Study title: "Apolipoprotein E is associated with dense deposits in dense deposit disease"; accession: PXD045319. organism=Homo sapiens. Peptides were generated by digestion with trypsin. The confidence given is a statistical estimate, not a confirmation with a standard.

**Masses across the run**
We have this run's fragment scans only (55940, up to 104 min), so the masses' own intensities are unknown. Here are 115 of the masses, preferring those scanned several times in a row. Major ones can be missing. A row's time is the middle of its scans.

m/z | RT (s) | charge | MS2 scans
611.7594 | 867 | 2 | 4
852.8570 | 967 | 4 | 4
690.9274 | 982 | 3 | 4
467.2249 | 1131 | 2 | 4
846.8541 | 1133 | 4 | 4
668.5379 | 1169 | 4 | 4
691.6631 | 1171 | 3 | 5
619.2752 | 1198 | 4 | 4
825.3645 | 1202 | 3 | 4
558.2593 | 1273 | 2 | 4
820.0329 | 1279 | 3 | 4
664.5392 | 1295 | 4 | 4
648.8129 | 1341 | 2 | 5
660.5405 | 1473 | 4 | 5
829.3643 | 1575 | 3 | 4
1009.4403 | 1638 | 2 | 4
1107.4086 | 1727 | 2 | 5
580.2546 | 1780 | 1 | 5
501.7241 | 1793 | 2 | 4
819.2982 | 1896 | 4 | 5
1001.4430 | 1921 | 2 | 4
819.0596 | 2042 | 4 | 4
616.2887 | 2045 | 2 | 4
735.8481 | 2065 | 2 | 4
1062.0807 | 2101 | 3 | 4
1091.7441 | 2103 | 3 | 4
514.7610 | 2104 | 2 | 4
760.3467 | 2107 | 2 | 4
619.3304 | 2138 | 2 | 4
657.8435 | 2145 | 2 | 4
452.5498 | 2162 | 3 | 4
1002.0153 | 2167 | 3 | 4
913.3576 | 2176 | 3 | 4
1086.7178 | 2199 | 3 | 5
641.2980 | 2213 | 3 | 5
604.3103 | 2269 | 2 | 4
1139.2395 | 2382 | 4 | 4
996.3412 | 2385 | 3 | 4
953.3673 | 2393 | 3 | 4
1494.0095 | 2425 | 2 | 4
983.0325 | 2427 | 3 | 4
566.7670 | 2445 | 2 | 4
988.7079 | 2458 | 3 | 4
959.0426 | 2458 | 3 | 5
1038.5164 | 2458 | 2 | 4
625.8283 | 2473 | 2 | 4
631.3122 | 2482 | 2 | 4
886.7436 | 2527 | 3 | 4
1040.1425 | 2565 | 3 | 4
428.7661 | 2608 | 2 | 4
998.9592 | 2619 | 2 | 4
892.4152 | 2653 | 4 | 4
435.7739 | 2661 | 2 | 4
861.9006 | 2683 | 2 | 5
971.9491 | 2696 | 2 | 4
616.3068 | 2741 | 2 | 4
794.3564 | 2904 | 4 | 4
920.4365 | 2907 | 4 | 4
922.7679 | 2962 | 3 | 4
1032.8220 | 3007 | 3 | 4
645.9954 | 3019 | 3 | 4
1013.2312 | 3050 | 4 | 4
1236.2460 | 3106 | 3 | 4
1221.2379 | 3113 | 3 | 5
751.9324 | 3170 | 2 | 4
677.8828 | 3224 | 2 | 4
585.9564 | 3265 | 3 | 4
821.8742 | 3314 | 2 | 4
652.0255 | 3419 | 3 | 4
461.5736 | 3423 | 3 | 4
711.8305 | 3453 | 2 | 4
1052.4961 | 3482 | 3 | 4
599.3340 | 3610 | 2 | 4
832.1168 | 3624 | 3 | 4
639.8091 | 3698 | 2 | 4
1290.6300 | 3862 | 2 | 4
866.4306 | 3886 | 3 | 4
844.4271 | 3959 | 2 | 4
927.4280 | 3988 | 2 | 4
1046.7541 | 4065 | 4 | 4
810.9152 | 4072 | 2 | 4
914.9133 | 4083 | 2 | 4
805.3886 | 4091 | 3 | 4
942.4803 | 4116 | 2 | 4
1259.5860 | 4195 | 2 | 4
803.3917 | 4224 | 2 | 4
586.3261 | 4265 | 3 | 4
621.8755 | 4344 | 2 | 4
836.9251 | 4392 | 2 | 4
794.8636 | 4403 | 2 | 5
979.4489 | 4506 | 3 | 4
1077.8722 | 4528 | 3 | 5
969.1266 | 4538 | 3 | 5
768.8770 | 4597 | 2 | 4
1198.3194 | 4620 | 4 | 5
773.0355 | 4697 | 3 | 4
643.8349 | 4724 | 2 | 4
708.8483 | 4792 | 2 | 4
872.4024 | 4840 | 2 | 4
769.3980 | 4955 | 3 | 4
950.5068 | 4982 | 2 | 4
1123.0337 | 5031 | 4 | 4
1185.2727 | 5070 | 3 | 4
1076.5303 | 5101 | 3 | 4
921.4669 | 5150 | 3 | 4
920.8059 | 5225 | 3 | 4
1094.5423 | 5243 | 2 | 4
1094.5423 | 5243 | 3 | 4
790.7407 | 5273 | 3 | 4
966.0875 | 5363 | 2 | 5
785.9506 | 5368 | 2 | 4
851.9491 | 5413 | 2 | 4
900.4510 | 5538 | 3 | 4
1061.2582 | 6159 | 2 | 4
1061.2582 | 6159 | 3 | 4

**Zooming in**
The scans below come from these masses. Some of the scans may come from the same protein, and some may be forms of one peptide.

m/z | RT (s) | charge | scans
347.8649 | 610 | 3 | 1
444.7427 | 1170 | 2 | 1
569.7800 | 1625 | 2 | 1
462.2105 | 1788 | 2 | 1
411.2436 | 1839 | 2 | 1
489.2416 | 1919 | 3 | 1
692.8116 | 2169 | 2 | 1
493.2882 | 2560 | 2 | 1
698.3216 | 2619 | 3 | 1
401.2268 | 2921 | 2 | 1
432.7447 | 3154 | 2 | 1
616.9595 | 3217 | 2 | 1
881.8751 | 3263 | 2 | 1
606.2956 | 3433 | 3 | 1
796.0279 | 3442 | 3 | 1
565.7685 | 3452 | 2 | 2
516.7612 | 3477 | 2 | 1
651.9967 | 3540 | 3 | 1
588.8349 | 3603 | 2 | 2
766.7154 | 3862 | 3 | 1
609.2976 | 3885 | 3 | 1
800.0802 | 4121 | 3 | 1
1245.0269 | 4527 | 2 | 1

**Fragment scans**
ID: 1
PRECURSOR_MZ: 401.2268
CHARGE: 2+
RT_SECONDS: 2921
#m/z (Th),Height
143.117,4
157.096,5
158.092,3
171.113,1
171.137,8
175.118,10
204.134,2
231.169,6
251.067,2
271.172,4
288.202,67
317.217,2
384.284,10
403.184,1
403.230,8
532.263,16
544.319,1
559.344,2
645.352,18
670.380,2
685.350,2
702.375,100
What each peak is: no ion series assigned
Call: unidentified

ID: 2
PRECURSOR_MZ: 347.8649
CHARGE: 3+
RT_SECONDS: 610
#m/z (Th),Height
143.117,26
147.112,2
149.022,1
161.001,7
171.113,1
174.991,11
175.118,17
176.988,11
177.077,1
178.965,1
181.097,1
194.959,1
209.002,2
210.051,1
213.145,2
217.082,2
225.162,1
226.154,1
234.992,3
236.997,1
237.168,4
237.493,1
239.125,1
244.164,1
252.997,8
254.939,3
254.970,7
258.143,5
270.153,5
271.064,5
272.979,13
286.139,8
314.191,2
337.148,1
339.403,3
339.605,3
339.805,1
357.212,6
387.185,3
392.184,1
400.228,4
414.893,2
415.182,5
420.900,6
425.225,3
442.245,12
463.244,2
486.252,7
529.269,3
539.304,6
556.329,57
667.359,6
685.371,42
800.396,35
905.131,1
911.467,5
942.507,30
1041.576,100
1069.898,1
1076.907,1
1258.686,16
What each peak is: 175.118 is y1+ +R, 556.329 is y4+ +PQR, 685.371 is y5+ +E, 800.396 is y6+ +D, 942.507 is y7+ +K[Methyl], 357.212 is b3+ +VK[Methyl]D, 486.252 is b4+ +E, 314.191 is y2-NH3+, 442.245 is y3-NH3+, 539.304 is y4-NH3+, 270.153 is y4-NH3++, 667.359 is y5-H2O+, 463.244 is y7-NH3++, 225.162 is b2-NH3+, 1041.576 is p+, 258.143 is internal K[Methyl]D, 387.185 is internal K[Methyl]DE
Call: VK[Methyl]DEPQRR (high)
Protein: Non-histone chromosomal protein HMG-17 (HMGN2, P05204) (or a close relative)

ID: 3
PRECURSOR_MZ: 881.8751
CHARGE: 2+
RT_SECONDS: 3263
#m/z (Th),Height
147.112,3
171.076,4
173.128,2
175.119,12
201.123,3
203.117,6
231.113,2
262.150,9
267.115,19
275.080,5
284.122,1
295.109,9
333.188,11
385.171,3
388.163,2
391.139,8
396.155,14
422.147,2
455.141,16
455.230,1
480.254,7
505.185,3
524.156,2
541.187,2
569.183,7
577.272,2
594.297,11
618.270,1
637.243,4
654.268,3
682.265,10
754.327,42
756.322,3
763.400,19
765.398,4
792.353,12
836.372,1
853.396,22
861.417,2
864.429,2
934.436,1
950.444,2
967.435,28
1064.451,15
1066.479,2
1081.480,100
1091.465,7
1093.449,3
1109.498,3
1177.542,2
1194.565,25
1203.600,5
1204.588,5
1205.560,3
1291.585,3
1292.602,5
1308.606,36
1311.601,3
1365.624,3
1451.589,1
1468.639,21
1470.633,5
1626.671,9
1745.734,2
What each peak is: 175.119 is y1+ +R, 262.150 is y2+ +S, 333.188 is y3+ +A, 480.254 is y4+ +F, 594.297 is y5+ +N, 754.327 is y6+ +C[Carbamidomethyl], 853.396 is y7+ +V, 967.435 is y8+ +N, 1081.480 is y9+ +N, 1194.565 is y10+ +I, 1308.606 is y11+ +N, 1468.639 is y12+ +C[Carbamidomethyl], 295.109 is b2+ +M[Oxidation]F, 455.141 is b3+ +C[Carbamidomethyl], 569.183 is b4+ +N, 682.265 is b5+ +I, 577.272 is y5-NH3+, 836.372 is y7-NH3+, 1064.451 is y9-NH3+, 1177.542 is y10-NH3+, 1291.585 is y11-NH3+, 231.113 is b2-CH4SO+, 505.185 is b4-CH4SO+, 618.270 is b5-CH4SO+, 267.115 is a2+, 541.187 is a4+, 654.268 is a5+, 275.080 is internal C[Carbamidomethyl]N, 388.163 is internal C[Carbamidomethyl]NI, 422.147 is internal FC[Carbamidomethyl]N
Call: M[Oxidation]FC[Carbamidomethyl]NINNVC[Carbamidomethyl]NFASR (very high)
Protein: Collagen alpha-5(IV) chain (COL4A5, P29400)

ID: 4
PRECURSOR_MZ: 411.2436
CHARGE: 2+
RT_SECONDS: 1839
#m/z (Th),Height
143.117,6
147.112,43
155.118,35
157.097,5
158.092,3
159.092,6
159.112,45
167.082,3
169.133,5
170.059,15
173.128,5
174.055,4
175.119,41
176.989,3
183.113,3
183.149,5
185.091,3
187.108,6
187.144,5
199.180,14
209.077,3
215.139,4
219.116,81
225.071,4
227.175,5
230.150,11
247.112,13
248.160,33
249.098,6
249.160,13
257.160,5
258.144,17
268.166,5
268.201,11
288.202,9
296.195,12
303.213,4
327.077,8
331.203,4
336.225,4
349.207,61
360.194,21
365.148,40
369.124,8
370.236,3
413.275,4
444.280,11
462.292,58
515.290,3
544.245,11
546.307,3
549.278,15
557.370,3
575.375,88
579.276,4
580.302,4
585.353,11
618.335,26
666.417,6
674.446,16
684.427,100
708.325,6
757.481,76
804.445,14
What each peak is: 147.112 is y1+ +K, 248.160 is y2+ +T, 349.207 is y3+ +T, 462.292 is y4+ +I, 575.375 is y5+ +L, 674.446 is y6+ +V, 247.112 is b2+ +M[Oxidation]V, 360.194 is b3+ +L, 230.150 is y2-H2O+, 444.280 is y4-H2O+, 557.370 is y5-H2O+, 183.113 is b2-CH4SO+, 296.195 is b3-CH4SO+, 219.116 is a2+, 187.144 is internal IT-CO, 199.180 is internal LI-CO, 215.139 is internal IT, 227.175 is internal LI
Call: M[Oxidation]VLITTK (moderate) / M[Oxidation]VIITTK (very low)
Protein: Coatomer subunit delta (ARCN1, P48444) (or a close relative)

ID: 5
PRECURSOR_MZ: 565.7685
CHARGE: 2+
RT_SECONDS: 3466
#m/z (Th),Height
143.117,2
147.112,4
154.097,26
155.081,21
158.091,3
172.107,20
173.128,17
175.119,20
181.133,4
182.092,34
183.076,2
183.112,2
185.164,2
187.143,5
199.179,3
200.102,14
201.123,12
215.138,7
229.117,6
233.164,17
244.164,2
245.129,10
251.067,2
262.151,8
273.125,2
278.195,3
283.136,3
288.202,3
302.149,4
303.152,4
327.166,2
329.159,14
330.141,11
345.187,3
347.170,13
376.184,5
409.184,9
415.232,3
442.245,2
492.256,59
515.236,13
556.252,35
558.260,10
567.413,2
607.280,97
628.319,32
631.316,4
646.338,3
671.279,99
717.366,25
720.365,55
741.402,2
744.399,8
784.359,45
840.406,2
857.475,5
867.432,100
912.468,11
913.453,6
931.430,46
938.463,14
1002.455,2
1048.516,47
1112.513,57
What each peak is: 175.119 is y1+ +R, 262.151 is y2+ +S, 409.184 is y3+ +M[Oxidation], 556.252 is y4+ +F, 671.279 is y5+ +D, 784.359 is y6+ +I, 931.430 is y7+ +F, 200.102 is b2+ +QA, 347.170 is b3+ +F, 158.091 is y1-NH3+, 345.187 is y3-CH4SO+, 492.256 is y4-CH4SO+, 607.280 is y5-CH4SO+, 720.365 is y6-CH4SO+, 867.432 is y7-CH4SO+, 938.463 is y8-CH4SO+, 182.092 is b2-H2O+, 183.076 is b2-NH3+, 329.159 is b3-H2O+, 330.141 is b3-NH3+, 442.245 is b4-H2O+, 172.107 is a2+, 376.184 is internal FID
Call: QAFIDFM[Oxidation]SR (very high)
Protein: Alpha-actinin-4 (ACTN4, O43707) (or a close relative)

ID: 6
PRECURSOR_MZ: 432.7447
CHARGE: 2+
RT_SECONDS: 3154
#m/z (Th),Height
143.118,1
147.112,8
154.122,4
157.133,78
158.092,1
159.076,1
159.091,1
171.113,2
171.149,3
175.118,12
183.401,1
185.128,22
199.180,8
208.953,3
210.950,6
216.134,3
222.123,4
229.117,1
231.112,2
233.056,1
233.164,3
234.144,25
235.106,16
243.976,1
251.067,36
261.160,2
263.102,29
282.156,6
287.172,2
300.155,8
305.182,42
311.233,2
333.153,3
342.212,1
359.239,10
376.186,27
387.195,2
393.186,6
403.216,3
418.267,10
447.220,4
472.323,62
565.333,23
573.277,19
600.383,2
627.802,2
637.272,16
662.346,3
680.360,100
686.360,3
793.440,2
What each peak is: 147.112 is y1+ +K, 234.144 is y2+ +S, 305.182 is y3+ +A, 418.267 is y4+ +I, 565.333 is y5+ +F, 680.360 is y6+ +D, 793.440 is y7+ +L, 185.128 is b2+ +AL, 300.155 is b3+ +D, 447.220 is b4+ +F, 216.134 is y2-H2O+, 287.172 is y3-H2O+, 662.346 is y6-H2O+, 157.133 is a2+, 159.076 is internal AS, 229.117 is internal LD, 233.164 is internal FI-CO, 235.106 is internal DF-CO, 261.160 is internal FI, 263.102 is internal DF, 376.186 is internal LDF
Call: ALDFIASK (very high)
Protein: Alpha-actinin-4 (ACTN4, O43707) (or a close relative)

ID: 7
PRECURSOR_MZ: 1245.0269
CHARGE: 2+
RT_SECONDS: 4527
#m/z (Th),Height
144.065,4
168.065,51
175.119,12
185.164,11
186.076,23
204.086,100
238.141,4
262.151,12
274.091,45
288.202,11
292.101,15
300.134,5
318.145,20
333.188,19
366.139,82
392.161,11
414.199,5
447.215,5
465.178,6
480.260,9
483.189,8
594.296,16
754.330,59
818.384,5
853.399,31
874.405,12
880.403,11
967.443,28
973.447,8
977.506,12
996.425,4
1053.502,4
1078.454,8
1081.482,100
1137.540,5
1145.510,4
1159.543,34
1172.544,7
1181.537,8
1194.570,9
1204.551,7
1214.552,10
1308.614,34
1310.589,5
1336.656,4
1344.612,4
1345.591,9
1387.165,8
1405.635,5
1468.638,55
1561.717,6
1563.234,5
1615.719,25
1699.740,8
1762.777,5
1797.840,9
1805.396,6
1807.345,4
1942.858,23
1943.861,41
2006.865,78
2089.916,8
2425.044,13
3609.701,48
Compared with scan 3, this peptide measures about 726.30 Da heavier. The peaks in common include scan 3's y5+, y6+, y7+, y8+, y9+, y10+, y11+ and y12+.
What each peak is: 175.119 is y1+ +R, 262.151 is y2+ +S, 333.188 is y3+ +A, 480.260 is y4+ +F, 594.296 is y5+ +N, 754.330 is y6+ +C[Carbamidomethyl], 853.399 is y7+ +V, 967.443 is y8+ +N, 1081.482 is y9+ +N, 1194.570 is y10+ +I, 1308.614 is y11+ +N, 1468.638 is y12+ +C[Carbamidomethyl], 1615.719 is y13+ +F, 2006.865 is y16+ +PFM[Oxidation], 483.189 is b4+, 1942.858 is y16-CH4SO+, 2089.916 is y17-CH4SO+, 318.145 is b3-H2O+, 465.178 is b4-H2O+, 392.161 is internal M[Oxidation]PF, 1943.861 is y16-CH4SO+ isotope
Call: FSTM[Oxidation]PFM[Oxidation]FC[Carbamidomethyl]NINNVC[Carbamidomethyl]NFASR (very high)
Protein: Collagen alpha-5(IV) chain (COL4A5, P29400)

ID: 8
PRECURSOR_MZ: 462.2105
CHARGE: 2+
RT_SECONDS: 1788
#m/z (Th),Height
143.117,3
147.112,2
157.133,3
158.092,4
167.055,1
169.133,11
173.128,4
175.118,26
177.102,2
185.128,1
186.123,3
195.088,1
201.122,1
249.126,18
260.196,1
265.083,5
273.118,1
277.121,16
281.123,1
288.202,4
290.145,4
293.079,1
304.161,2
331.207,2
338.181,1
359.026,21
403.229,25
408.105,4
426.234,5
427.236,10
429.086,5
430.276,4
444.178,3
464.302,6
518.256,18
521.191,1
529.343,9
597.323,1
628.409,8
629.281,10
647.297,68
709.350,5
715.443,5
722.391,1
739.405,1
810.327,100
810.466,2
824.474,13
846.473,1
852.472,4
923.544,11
What each peak is: 175.118 is y1+ +R, 290.145 is y2+ +D, 403.229 is y3+ +L, 518.256 is y4+ +D, 647.297 is y5+ +E, 810.327 is y6+ +M[Dioxidation], 277.121 is b2+ +LM[Dioxidation], 521.191 is b4+ +ED, 158.092 is y1-NH3+, 273.118 is y2-NH3+, 629.281 is y5-H2O+, 249.126 is a2+, 265.083 is internal M[Dioxidation]E-CO, 293.079 is internal M[Dioxidation]E, 408.105 is internal M[Dioxidation]ED
Call: LM[Dioxidation]EDLDR (high)
Protein: Protein S100-A6 (S100A6, P06703)

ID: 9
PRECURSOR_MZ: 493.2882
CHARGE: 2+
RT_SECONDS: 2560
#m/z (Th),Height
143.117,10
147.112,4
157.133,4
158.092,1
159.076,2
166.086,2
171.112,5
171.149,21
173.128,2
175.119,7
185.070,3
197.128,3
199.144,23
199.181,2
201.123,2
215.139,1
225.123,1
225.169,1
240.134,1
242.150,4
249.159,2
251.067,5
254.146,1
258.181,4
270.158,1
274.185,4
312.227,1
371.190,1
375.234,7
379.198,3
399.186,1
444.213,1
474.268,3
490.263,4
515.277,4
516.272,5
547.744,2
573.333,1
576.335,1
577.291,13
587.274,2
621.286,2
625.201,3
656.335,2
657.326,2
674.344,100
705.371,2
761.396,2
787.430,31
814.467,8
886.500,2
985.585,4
What each peak is: 175.119 is y1+ +R, 375.234 is y3+ +VT, 490.263 is y4+ +D, 577.291 is y5+ +S, 674.344 is y6+ +P, 787.430 is y7+ +L, 886.500 is y8+ +V, 199.144 is b2+ +VV, 312.227 is b3+ +L, 158.092 is y1-NH3+, 656.335 is y6-H2O+, 657.326 is y6-NH3+, 171.149 is a2+, 173.128 is internal VT-CO, 201.123 is internal VT, 399.186 is internal PSDV
Call: VVLPSDVTR (very high)
Protein: Collagen alpha-1(VII) chain (COL7A1, Q02388)

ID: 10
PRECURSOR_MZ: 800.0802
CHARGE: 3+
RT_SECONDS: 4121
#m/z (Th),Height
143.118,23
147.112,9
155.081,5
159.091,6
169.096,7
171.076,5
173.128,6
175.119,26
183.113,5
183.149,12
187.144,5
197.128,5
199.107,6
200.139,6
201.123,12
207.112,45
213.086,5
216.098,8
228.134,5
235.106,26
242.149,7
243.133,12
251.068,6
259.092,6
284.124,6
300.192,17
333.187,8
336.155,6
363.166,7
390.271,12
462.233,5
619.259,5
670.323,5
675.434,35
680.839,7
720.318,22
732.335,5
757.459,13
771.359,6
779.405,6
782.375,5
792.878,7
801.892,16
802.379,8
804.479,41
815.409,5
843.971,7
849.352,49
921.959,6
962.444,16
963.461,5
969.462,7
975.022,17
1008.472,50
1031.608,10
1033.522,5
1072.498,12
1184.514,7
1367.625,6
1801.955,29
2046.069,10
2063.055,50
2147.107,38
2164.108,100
What each peak is: 147.112 is y1+ +K, 390.271 is y3+ +K[Methyl]T, 675.434 is y6+ +TAI, 804.479 is y7+ +E, 1031.608 is y9+ +NI, 843.971 is y15++, 1801.955 is y16+ +D, 975.022 is y17++ +F, 2063.055 is y18+ +N, 2164.108 is y19+ +T, 235.106 is b2+ +AY, 336.155 is b3+ +T, 1367.625 is b12+, 2046.069 is y18-NH3+, 2147.107 is y19-NH3+, 619.259 is b11-NH3++, 732.335 is b13-H2O++, 207.112 is a2+, 200.139 is internal LN-CO, 216.098 is internal TN, 228.134 is internal LN, 243.133 is internal IE, 363.166 is internal TNF
Call: AYTNFDAERDALNIETAIK[Methyl]TK (moderate) / AYTNFDAERDALNIETAIKTK[Methyl] (very low)
Protein: Annexin A2 (ANXA2, P07355) (or a close relative)

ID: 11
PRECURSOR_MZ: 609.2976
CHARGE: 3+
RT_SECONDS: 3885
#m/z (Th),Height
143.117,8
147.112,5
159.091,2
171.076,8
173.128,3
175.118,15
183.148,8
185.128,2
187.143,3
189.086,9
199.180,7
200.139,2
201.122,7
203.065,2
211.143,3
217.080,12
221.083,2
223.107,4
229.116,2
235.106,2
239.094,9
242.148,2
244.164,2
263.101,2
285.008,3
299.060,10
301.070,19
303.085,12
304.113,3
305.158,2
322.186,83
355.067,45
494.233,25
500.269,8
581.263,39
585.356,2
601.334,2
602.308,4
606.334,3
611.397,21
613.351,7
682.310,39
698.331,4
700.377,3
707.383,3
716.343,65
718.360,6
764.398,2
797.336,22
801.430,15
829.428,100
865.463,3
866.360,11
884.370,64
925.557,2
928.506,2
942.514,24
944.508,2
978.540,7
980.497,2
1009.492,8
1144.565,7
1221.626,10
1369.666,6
What each peak is: 175.118 is y1+ +R, 322.186 is y2+ +F, 494.233 is y4+ +GD, 581.263 is y5+ +S, 682.310 is y6+ +T, 797.336 is y7+ +D, 884.370 is y8+ +S, 217.080 is b2+ +TD, 716.343 is b6+, 829.428 is b7+ +I, 942.514 is b8+ +I, 1144.565 is b10+ +SD, 305.158 is y2-NH3+, 866.360 is y8-H2O+, 698.331 is b6-H2O+, 189.086 is a2+, 801.430 is a7+, 173.128 is internal IS-CO, 201.122 is internal IS, 203.065 is internal SD, 229.116 is internal DL, 235.106 is internal DF-CO, 263.101 is internal DF, 304.113 is internal SDT, 500.269 is internal DLEK[Methyl]
Call: TDLEK[Methyl]DIISDTSGDFR (moderate) / TDLE[Methyl]KDIISDTSGDFR (very low) / TDLEKD[Methyl]IISDTSGDFR (very low)
Protein: Annexin A2 (ANXA2, P07355) (or a close relative)

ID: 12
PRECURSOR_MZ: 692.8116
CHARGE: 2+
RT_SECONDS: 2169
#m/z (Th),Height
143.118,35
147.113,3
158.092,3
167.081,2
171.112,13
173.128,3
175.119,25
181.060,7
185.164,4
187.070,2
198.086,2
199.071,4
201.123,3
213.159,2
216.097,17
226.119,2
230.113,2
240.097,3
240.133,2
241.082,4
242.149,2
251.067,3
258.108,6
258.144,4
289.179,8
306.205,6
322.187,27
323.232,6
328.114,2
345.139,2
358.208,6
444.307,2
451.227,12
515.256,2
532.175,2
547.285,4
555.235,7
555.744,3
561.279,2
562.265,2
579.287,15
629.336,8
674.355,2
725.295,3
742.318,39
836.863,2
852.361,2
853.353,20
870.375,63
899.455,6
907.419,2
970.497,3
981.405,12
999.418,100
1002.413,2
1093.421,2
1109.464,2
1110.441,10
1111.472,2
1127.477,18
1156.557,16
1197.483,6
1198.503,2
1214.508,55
What each peak is: 175.119 is y1+ +R, 322.187 is y2+ +F, 451.227 is y3+ +E, 579.287 is y4+ +Q, 742.318 is y5+ +M[Dioxidation], 870.375 is y6+ +Q, 999.418 is y7+ +E, 1127.477 is y8+ +Q, 1214.508 is y9+ +S, 171.112 is b2+ +GI, 258.144 is b3+ +S, 158.092 is y1-NH3+, 561.279 is y4-H2O+, 562.265 is y4-NH3+, 725.295 is y5-NH3+, 852.361 is y6-H2O+, 853.353 is y6-NH3+, 981.405 is y7-H2O+, 1109.464 is y8-H2O+, 1110.441 is y8-NH3+, 555.235 is y8-H2O++, 1197.483 is y9-NH3+, 240.133 is b3-H2O+, 143.118 is a2+, 173.128 is internal IS-CO, 198.086 is internal SQ-H2O, 201.123 is internal IS, 216.097 is internal SQ, 230.113 is internal QE-CO, 240.097 is internal QE-H2O, 258.108 is internal QE, 345.139 is internal SQE
Call: GISQEQM[Dioxidation]QEFR (high)
Protein: Alpha-actinin-4 (ACTN4, O43707)

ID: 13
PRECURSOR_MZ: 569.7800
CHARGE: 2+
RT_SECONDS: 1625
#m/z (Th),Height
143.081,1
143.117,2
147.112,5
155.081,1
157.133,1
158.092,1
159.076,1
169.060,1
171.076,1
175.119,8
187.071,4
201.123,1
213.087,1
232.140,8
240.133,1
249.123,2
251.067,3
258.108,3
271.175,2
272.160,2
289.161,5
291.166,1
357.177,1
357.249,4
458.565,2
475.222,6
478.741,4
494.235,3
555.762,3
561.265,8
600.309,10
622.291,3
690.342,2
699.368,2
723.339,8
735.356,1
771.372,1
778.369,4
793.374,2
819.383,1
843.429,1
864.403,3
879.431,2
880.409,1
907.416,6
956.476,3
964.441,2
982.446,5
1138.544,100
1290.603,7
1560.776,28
What each peak is: 175.119 is y1+ +R, 232.140 is y2+ +G, 690.342 is y6+, 819.383 is y7+ +E, 982.446 is y8+ +Y, 778.369 is b6+, 907.416 is b7+ +E, 964.441 is b8+ +G, 158.092 is y1-NH3+, 561.265 is p-NH3++, 1138.544 is p+
Call: RYELSEEGR (very high)
Protein: Inactive phospholipase C-like protein 1 (PLCL1, Q15111)

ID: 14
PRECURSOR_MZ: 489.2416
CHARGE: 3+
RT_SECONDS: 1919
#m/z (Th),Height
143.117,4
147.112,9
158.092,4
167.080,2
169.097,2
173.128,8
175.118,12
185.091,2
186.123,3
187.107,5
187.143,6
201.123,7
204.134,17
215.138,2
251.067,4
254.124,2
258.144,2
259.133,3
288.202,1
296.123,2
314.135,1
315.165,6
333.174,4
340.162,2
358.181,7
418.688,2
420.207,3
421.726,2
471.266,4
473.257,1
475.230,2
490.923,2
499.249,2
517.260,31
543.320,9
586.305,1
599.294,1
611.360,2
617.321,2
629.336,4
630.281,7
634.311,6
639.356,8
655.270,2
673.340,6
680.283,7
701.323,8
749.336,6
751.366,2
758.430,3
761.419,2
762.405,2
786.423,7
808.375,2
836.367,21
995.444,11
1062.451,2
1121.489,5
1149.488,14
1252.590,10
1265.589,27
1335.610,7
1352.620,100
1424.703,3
What each peak is: 147.112 is y1+ +K, 204.134 is y2+ +G, 333.174 is y3+ +E, 420.207 is y4+ +S, 517.260 is y5+ +P, 259.133 is y5++, 680.283 is y6+ +M[Dioxidation], 995.444 is y9+ +PAF, 1265.589 is y11+ +NR, 1352.620 is y12+ +S, 201.123 is b2+ +IS, 315.165 is b3+ +N, 471.266 is b4+ +R, 639.356 is b6+ +PA, 786.423 is b7+ +F, 475.230 is b8++ +M[Dioxidation], 186.123 is y2-H2O+, 187.107 is y2-NH3+, 499.249 is y5-H2O+, 173.128 is a2+, 611.360 is a6+, 758.430 is a7+, 167.080 is internal PS-H2O, 169.097 is internal PA, 185.091 is internal PS, 296.123 is internal PSE-H2O, 314.135 is internal PSE, 358.181 is internal SNR
Call: ISNRPAFM[Dioxidation]PSEGK (low) / LSNRPAFM[Dioxidation]PSEGK (low)
Protein: Alpha-actinin-4 (ACTN4, O43707) (or a close relative)

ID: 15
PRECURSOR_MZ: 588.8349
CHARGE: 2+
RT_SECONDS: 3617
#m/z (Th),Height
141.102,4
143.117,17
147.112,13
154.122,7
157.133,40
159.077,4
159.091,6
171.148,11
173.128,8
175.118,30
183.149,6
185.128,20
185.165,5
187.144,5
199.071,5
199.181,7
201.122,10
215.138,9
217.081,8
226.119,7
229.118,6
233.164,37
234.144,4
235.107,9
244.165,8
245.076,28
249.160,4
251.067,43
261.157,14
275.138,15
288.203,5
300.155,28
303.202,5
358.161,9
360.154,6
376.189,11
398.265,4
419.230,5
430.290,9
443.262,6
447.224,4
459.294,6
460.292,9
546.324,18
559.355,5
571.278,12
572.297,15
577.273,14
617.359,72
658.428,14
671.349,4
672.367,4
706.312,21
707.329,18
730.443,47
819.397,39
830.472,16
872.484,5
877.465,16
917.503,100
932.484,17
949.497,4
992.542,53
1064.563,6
Compared with scan 6, the neutral mass is about 312.18 Da heavier. Shared peaks include that scan's b2+, b3+, b4+ and y1+. Shifted by that mass: that scan's y2+ to 546.324 (y5+ here), y3+ to 617.359 (y6+ here), y4+ to 730.443 (y7+ here), y6+ to 992.542 (y9+ here).
What each peak is: 147.112 is y1+ +K, 303.202 is y3+ +GV, 459.294 is y4+ +K[Formyl], 546.324 is y5+ +S, 617.359 is y6+ +A, 730.443 is y7+ +I, 992.542 is y9+ +DF, 185.128 is b2+ +AL, 300.155 is b3+ +D, 447.224 is b4+ +F, 157.133 is a2+, 419.230 is a4+, 376.189 is internal LDF
Call: ALDFIASK[Formyl]GVK (high)
Protein: Alpha-actinin-4 (ACTN4, O43707) (or a close relative)

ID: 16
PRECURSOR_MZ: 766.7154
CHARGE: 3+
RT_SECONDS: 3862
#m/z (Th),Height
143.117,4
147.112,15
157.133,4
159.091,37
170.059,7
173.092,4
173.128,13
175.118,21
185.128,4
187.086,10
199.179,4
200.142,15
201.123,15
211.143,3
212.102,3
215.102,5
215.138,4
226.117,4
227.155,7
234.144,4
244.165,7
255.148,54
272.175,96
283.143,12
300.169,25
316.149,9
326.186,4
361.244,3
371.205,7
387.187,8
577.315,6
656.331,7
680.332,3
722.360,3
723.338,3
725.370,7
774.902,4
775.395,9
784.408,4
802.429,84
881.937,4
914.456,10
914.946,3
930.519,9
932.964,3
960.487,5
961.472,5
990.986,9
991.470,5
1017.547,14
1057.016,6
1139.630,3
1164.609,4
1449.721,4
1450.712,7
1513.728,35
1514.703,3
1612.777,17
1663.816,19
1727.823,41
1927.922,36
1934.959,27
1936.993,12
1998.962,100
What each peak is: 147.112 is y1+ +K, 361.244 is y3+ +TL, 577.315 is y5+ +SE, 802.429 is y7+ +PQ, 930.519 is y8+ +K, 1017.547 is y9+ +S, 1164.609 is y10+ +F, 656.331 is y11++ +M[Oxidation], 1513.728 is y13+ +SD, 1612.777 is y14+ +V, 1727.823 is y15+ +D, 1927.922 is y17+ +TV, 1998.962 is y18+ +A, 300.169 is b2+ +WL, 371.205 is b3+ +A, 784.408 is y7-H2O+, 1449.721 is y13-CH4SO+, 1663.816 is y15-CH4SO+, 1934.959 is y18-CH4SO+, 990.986 is y18-H2O++, 991.470 is y18-NH3++, 272.175 is a2+, 157.133 is internal LA-CO, 173.092 is internal AT, 173.128 is internal TV-CO, 185.128 is internal LA, 201.123 is internal TV, 215.102 is internal VD, 215.138 is internal TL, 226.117 is internal PQ, 316.149 is internal TVD, 387.187 is internal ATVD, 159.091 is imm(W)
Call: WLATVDVSDM[Oxidation]FSKPQSETLK (very high)
Protein: Collagen alpha-5(IV) chain (COL4A5, P29400)

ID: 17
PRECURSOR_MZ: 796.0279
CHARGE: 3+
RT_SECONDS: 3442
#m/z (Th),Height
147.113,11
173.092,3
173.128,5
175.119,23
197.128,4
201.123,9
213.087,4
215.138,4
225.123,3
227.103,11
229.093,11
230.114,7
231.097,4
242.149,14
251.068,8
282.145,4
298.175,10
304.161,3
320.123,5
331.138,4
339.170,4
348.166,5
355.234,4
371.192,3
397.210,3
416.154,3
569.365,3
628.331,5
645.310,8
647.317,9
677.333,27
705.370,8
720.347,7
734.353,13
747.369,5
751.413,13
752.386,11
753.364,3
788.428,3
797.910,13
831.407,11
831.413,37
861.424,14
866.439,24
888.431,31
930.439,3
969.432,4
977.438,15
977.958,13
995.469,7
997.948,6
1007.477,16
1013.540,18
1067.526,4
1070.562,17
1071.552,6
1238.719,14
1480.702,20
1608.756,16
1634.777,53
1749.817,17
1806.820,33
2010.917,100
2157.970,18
What each peak is: 175.119 is y1+ +R, 677.333 is y6+, 339.170 is y6++, 734.353 is y7+ +G, 831.413 is y8+ +P, 888.431 is y9+ +G, 1749.817 is y18+, 977.438 is y20++ +FG, 2010.917 is y21+ +G, 2157.970 is y22+ +F, 229.093 is b3+ +GGN, 1806.820 is b20+, 416.154 is b5-NH3+
Call: GGNFGFGD[Methyl]SRGGGGNFGPGPGSNFR (very low) / GGNFGFGDSR[Methyl]GGGGNFGPGPGSNFR (very low)
Protein: Heterogeneous nuclear ribonucleoproteins A2/B1 (HNRNPA2B1, P22626), if the peptide is right

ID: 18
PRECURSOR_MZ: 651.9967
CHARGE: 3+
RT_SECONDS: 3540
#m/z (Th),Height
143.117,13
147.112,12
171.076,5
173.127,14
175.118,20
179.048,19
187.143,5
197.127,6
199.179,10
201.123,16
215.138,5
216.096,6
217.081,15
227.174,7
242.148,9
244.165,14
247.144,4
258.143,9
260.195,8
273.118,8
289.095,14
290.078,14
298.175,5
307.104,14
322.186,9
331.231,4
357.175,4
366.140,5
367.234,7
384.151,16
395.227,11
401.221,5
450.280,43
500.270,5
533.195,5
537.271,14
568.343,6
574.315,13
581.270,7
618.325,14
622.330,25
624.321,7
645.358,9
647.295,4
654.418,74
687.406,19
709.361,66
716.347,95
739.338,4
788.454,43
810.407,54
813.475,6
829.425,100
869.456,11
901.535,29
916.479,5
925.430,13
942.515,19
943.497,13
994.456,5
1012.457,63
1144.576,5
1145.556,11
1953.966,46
What each peak is: 147.112 is y1+ +K, 450.280 is y3+ +FR, 622.330 is y5+ +GD, 709.361 is y6+ +S, 810.407 is y7+ +T, 925.430 is y8+ +D, 1012.457 is y9+ +S, 869.456 is y15++, 217.081 is b2+ +TD, 716.347 is b6+, 829.425 is b7+ +I, 942.515 is b8+ +I, 1144.576 is b10+ +SD, 994.456 is y9-H2O+, 1953.966 is p+, 173.127 is internal IS-CO, 199.179 is internal II-CO, 201.123 is internal IS, 227.174 is internal II, 258.143 is internal K[Methyl]D, 500.270 is internal DLEK[Methyl]
Call: TDLEK[Methyl]DIISDTSGDFRK (moderate) / TDLE[Methyl]KDIISDTSGDFRK (very low) / TDLEKD[Methyl]IISDTSGDFRK (very low)
Protein: Annexin A2 (ANXA2, P07355) (or a close relative)

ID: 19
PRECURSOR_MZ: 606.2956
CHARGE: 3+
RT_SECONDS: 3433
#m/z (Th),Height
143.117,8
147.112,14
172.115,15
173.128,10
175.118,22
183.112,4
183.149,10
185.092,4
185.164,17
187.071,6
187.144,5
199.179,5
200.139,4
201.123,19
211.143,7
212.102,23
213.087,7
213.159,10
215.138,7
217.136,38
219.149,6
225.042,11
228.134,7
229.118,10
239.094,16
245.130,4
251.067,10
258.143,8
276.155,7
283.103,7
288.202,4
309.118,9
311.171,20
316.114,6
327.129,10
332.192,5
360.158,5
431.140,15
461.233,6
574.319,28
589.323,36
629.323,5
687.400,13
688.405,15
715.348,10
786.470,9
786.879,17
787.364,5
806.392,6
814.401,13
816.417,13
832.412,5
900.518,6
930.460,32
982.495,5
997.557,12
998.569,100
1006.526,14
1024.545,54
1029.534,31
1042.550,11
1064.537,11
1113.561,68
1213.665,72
What each peak is: 147.112 is y1+ +K, 276.155 is y2+ +E, 816.417 is y7+, 930.460 is y8+ +N, 1029.534 is y9+ +V, 629.323 is y11++ +DI, 786.879 is y14++ +DAE, 245.130 is b2+ +ML, 360.158 is b3+ +D, 258.143 is y2-H2O+, 217.136 is a2+
Call: MLDAEDIVNTARPDEK (very high)
Protein: Alpha-actinin-4 (ACTN4, O43707)

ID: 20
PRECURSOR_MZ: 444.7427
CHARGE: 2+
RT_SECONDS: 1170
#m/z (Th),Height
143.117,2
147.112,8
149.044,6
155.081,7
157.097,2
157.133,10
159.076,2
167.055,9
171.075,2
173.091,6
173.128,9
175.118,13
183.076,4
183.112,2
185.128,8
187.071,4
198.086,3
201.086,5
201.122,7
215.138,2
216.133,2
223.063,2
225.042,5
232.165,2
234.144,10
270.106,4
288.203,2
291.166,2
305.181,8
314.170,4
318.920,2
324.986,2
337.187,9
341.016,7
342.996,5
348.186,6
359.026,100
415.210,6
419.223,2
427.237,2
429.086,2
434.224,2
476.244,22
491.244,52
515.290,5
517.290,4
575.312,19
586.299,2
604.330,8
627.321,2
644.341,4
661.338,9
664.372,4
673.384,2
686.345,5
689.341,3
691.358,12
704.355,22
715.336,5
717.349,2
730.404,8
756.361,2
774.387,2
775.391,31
What each peak is: 147.112 is y1+ +K, 234.144 is y2+ +S, 291.166 is y3+ +G, 348.186 is y4+ +G, 419.223 is y5+ +A, 476.244 is y6+ +G, 575.312 is y7+ +V, 704.355 is y8+ +E, 775.391 is y9+ +A, 185.128 is b2+ +IA, 314.170 is b3+ +E, 216.133 is y2-H2O+, 686.345 is y8-H2O+, 157.133 is a2+
Call: IAEVGAGGSK (very high)
Protein: Transcriptional regulator protein Pur-beta (PURB, Q96QR8)

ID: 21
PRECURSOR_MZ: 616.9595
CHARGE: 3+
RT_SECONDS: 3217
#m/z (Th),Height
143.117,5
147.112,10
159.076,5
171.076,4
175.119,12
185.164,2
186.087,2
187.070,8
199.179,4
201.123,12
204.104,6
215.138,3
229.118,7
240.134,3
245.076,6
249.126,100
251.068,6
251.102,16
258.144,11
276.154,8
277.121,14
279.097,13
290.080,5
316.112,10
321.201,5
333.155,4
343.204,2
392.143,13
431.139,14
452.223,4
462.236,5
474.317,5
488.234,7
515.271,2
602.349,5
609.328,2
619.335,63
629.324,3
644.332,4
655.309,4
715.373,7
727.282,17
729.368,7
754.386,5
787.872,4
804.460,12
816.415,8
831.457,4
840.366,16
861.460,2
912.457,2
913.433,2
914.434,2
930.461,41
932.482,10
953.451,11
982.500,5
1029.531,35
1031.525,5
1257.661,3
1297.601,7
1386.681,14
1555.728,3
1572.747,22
Compared with scan 19, the neutral mass is about 31.99 Da heavier. The peaks in common include scan 19's y1+, y2+, y7+, y8+, y9+ and y11++. Moved by the same mass: scan 19's b2+ to 277.121, b3+ to 392.143.
What each peak is: 147.112 is y1+ +K, 276.154 is y2+ +E, 488.234 is y4+ +PD, 644.332 is y5+ +R, 715.373 is y6+ +A, 816.415 is y7+ +T, 930.461 is y8+ +N, 1029.531 is y9+ +V, 515.271 is y9++, 629.324 is y11++ +DI, 1386.681 is y12+ +E, 729.368 is y13++ +A, 1572.747 is y14+ +D, 277.121 is b2+ +M[Dioxidation]L, 392.143 is b3+ +D, 258.144 is y2-H2O+, 912.457 is y8-H2O+, 913.433 is y8-NH3+, 249.126 is a2+, 159.076 is internal DA-CO, 187.070 is internal DA, 201.123 is internal LD-CO, 229.118 is internal LD, 245.076 is internal ED, 316.112 is internal DAE, 431.139 is internal DAED, 914.434 is y8-NH3+ isotope
Call: M[Dioxidation]LDAEDIVNTARPDEK (high)
Protein: Alpha-actinin-4 (ACTN4, O43707)

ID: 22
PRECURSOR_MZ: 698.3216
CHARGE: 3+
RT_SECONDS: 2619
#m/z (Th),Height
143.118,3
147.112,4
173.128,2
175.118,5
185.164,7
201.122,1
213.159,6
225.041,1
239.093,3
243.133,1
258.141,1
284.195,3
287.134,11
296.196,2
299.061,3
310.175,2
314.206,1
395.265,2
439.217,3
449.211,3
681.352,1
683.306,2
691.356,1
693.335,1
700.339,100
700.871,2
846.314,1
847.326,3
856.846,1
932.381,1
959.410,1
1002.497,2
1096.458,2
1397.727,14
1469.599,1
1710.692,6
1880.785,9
What each peak is: 147.112 is y1+ +K, 439.217 is y3+ +YE, 846.314 is y6+ +M[Dioxidation]ED, 959.410 is y7+ +L, 1096.458 is y8+ +H, 1710.692 is y13+, 1880.785 is y15+ +AV, 213.159 is b2+ +VL, 284.195 is b3+ +A, 258.141 is y2-H2O+, 847.326 is y13-NH3++, 932.381 is y15-NH3++, 185.164 is a2+
Call: VLAVNQENEHLM[Dioxidation]EDYEK (high)
Protein: Alpha-actinin-4 (ACTN4, O43707)

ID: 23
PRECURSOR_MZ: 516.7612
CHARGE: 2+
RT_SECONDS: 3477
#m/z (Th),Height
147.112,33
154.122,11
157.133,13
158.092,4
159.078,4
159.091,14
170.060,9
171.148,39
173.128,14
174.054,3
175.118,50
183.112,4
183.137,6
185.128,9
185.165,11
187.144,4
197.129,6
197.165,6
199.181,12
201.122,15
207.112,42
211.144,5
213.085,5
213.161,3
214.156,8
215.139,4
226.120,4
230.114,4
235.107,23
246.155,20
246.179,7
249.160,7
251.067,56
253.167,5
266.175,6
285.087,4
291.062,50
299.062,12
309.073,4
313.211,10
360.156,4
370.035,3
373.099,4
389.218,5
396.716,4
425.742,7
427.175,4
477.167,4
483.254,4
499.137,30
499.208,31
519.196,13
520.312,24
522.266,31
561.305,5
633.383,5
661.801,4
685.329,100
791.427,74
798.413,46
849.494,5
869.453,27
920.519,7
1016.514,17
What each peak is: 175.118 is y1+ +R, 246.155 is y2+ +A, 522.266 is y4+ +FE, 685.329 is y5+ +Y, 798.413 is y6+ +I, 869.453 is y7+ +A, 235.107 is b2+ +YA, 158.092 is y1-NH3+, 207.112 is a2+
Call: YAIYFEAR (very high)
Protein: Laminin subunit alpha-2 (LAMA2, P24043)

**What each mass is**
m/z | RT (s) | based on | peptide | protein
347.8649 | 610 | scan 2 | VK[Methyl]DEPQRR | HMGN2 (or a close relative)
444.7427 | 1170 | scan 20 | IAEVGAGGSK | PURB
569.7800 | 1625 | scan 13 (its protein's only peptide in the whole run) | RYELSEEGR | PLCL1 (rests on one peptide)
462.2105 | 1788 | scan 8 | LM[Dioxidation]EDLDR | S100A6
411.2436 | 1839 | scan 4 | M[Oxidation]VLITTK (I or L uncertain) | ARCN1 (or a close relative)
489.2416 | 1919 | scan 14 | ISNRPAFM[Dioxidation]PSEGK (I or L uncertain) | ACTN4 (or a close relative)
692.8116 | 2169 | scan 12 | GISQEQM[Dioxidation]QEFR | ACTN4
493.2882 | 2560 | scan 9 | VVLPSDVTR | COL7A1
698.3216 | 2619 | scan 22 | VLAVNQENEHLM[Dioxidation]EDYEK | ACTN4
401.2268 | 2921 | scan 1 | unassigned | -
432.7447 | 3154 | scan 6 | ALDFIASK | ACTN4 (or a close relative)
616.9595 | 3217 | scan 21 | M[Dioxidation]LDAEDIVNTARPDEK | ACTN4
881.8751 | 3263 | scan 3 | M[Oxidation]FC[Carbamidomethyl]NINNVC[Carbamidomethyl]NFASR | COL4A5
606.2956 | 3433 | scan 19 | MLDAEDIVNTARPDEK | ACTN4
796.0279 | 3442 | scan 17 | GGNFGFGD[Methyl]SRGGGGNFGPGPGSNFR (only a guess) | HNRNPA2B1, if the peptide is right
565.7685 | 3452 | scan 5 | QAFIDFM[Oxidation]SR | ACTN4 (or a close relative)
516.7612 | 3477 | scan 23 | YAIYFEAR | LAMA2
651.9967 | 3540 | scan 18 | TDLEK[Methyl]DIISDTSGDFRK (site uncertain) | ANXA2 (or a close relative)
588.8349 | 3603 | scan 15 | ALDFIASK[Formyl]GVK | ACTN4 (or a close relative)
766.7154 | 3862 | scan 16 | WLATVDVSDM[Oxidation]FSKPQSETLK | COL4A5
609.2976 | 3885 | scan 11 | TDLEK[Methyl]DIISDTSGDFR (site uncertain) | ANXA2 (or a close relative)
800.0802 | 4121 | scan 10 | AYTNFDAERDALNIETAIK[Methyl]TK (site uncertain) | ANXA2 (or a close relative)
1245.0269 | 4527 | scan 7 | FSTM[Oxidation]PFM[Oxidation]FC[Carbamidomethyl]NINNVC[Carbamidomethyl]NFASR | COL4A5

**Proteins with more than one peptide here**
- Scans 3, 7 and 16: 3 peptides of Collagen alpha-5(IV) chain (COL4A5, P29400). These scans cover residues 1513-1532 and 1648-1667 of its 1685 residues.
- Scans 5, 6, 12, 14, 15, 19, 21 and 22: 7 peptides of Alpha-actinin-4 (ACTN4, O43707). These scans cover residues 115-125, 240-255, 284-300, 366-378, 761-771 and 829-837 of its 911 residues. 4 of the peptides could also come from a close relative.
- Scans 10, 11 and 18: 3 peptides of Annexin A2 (ANXA2, P07355). These scans cover residues 29-49 and 153-169 of its 339 residues. Each could also come from a close relative.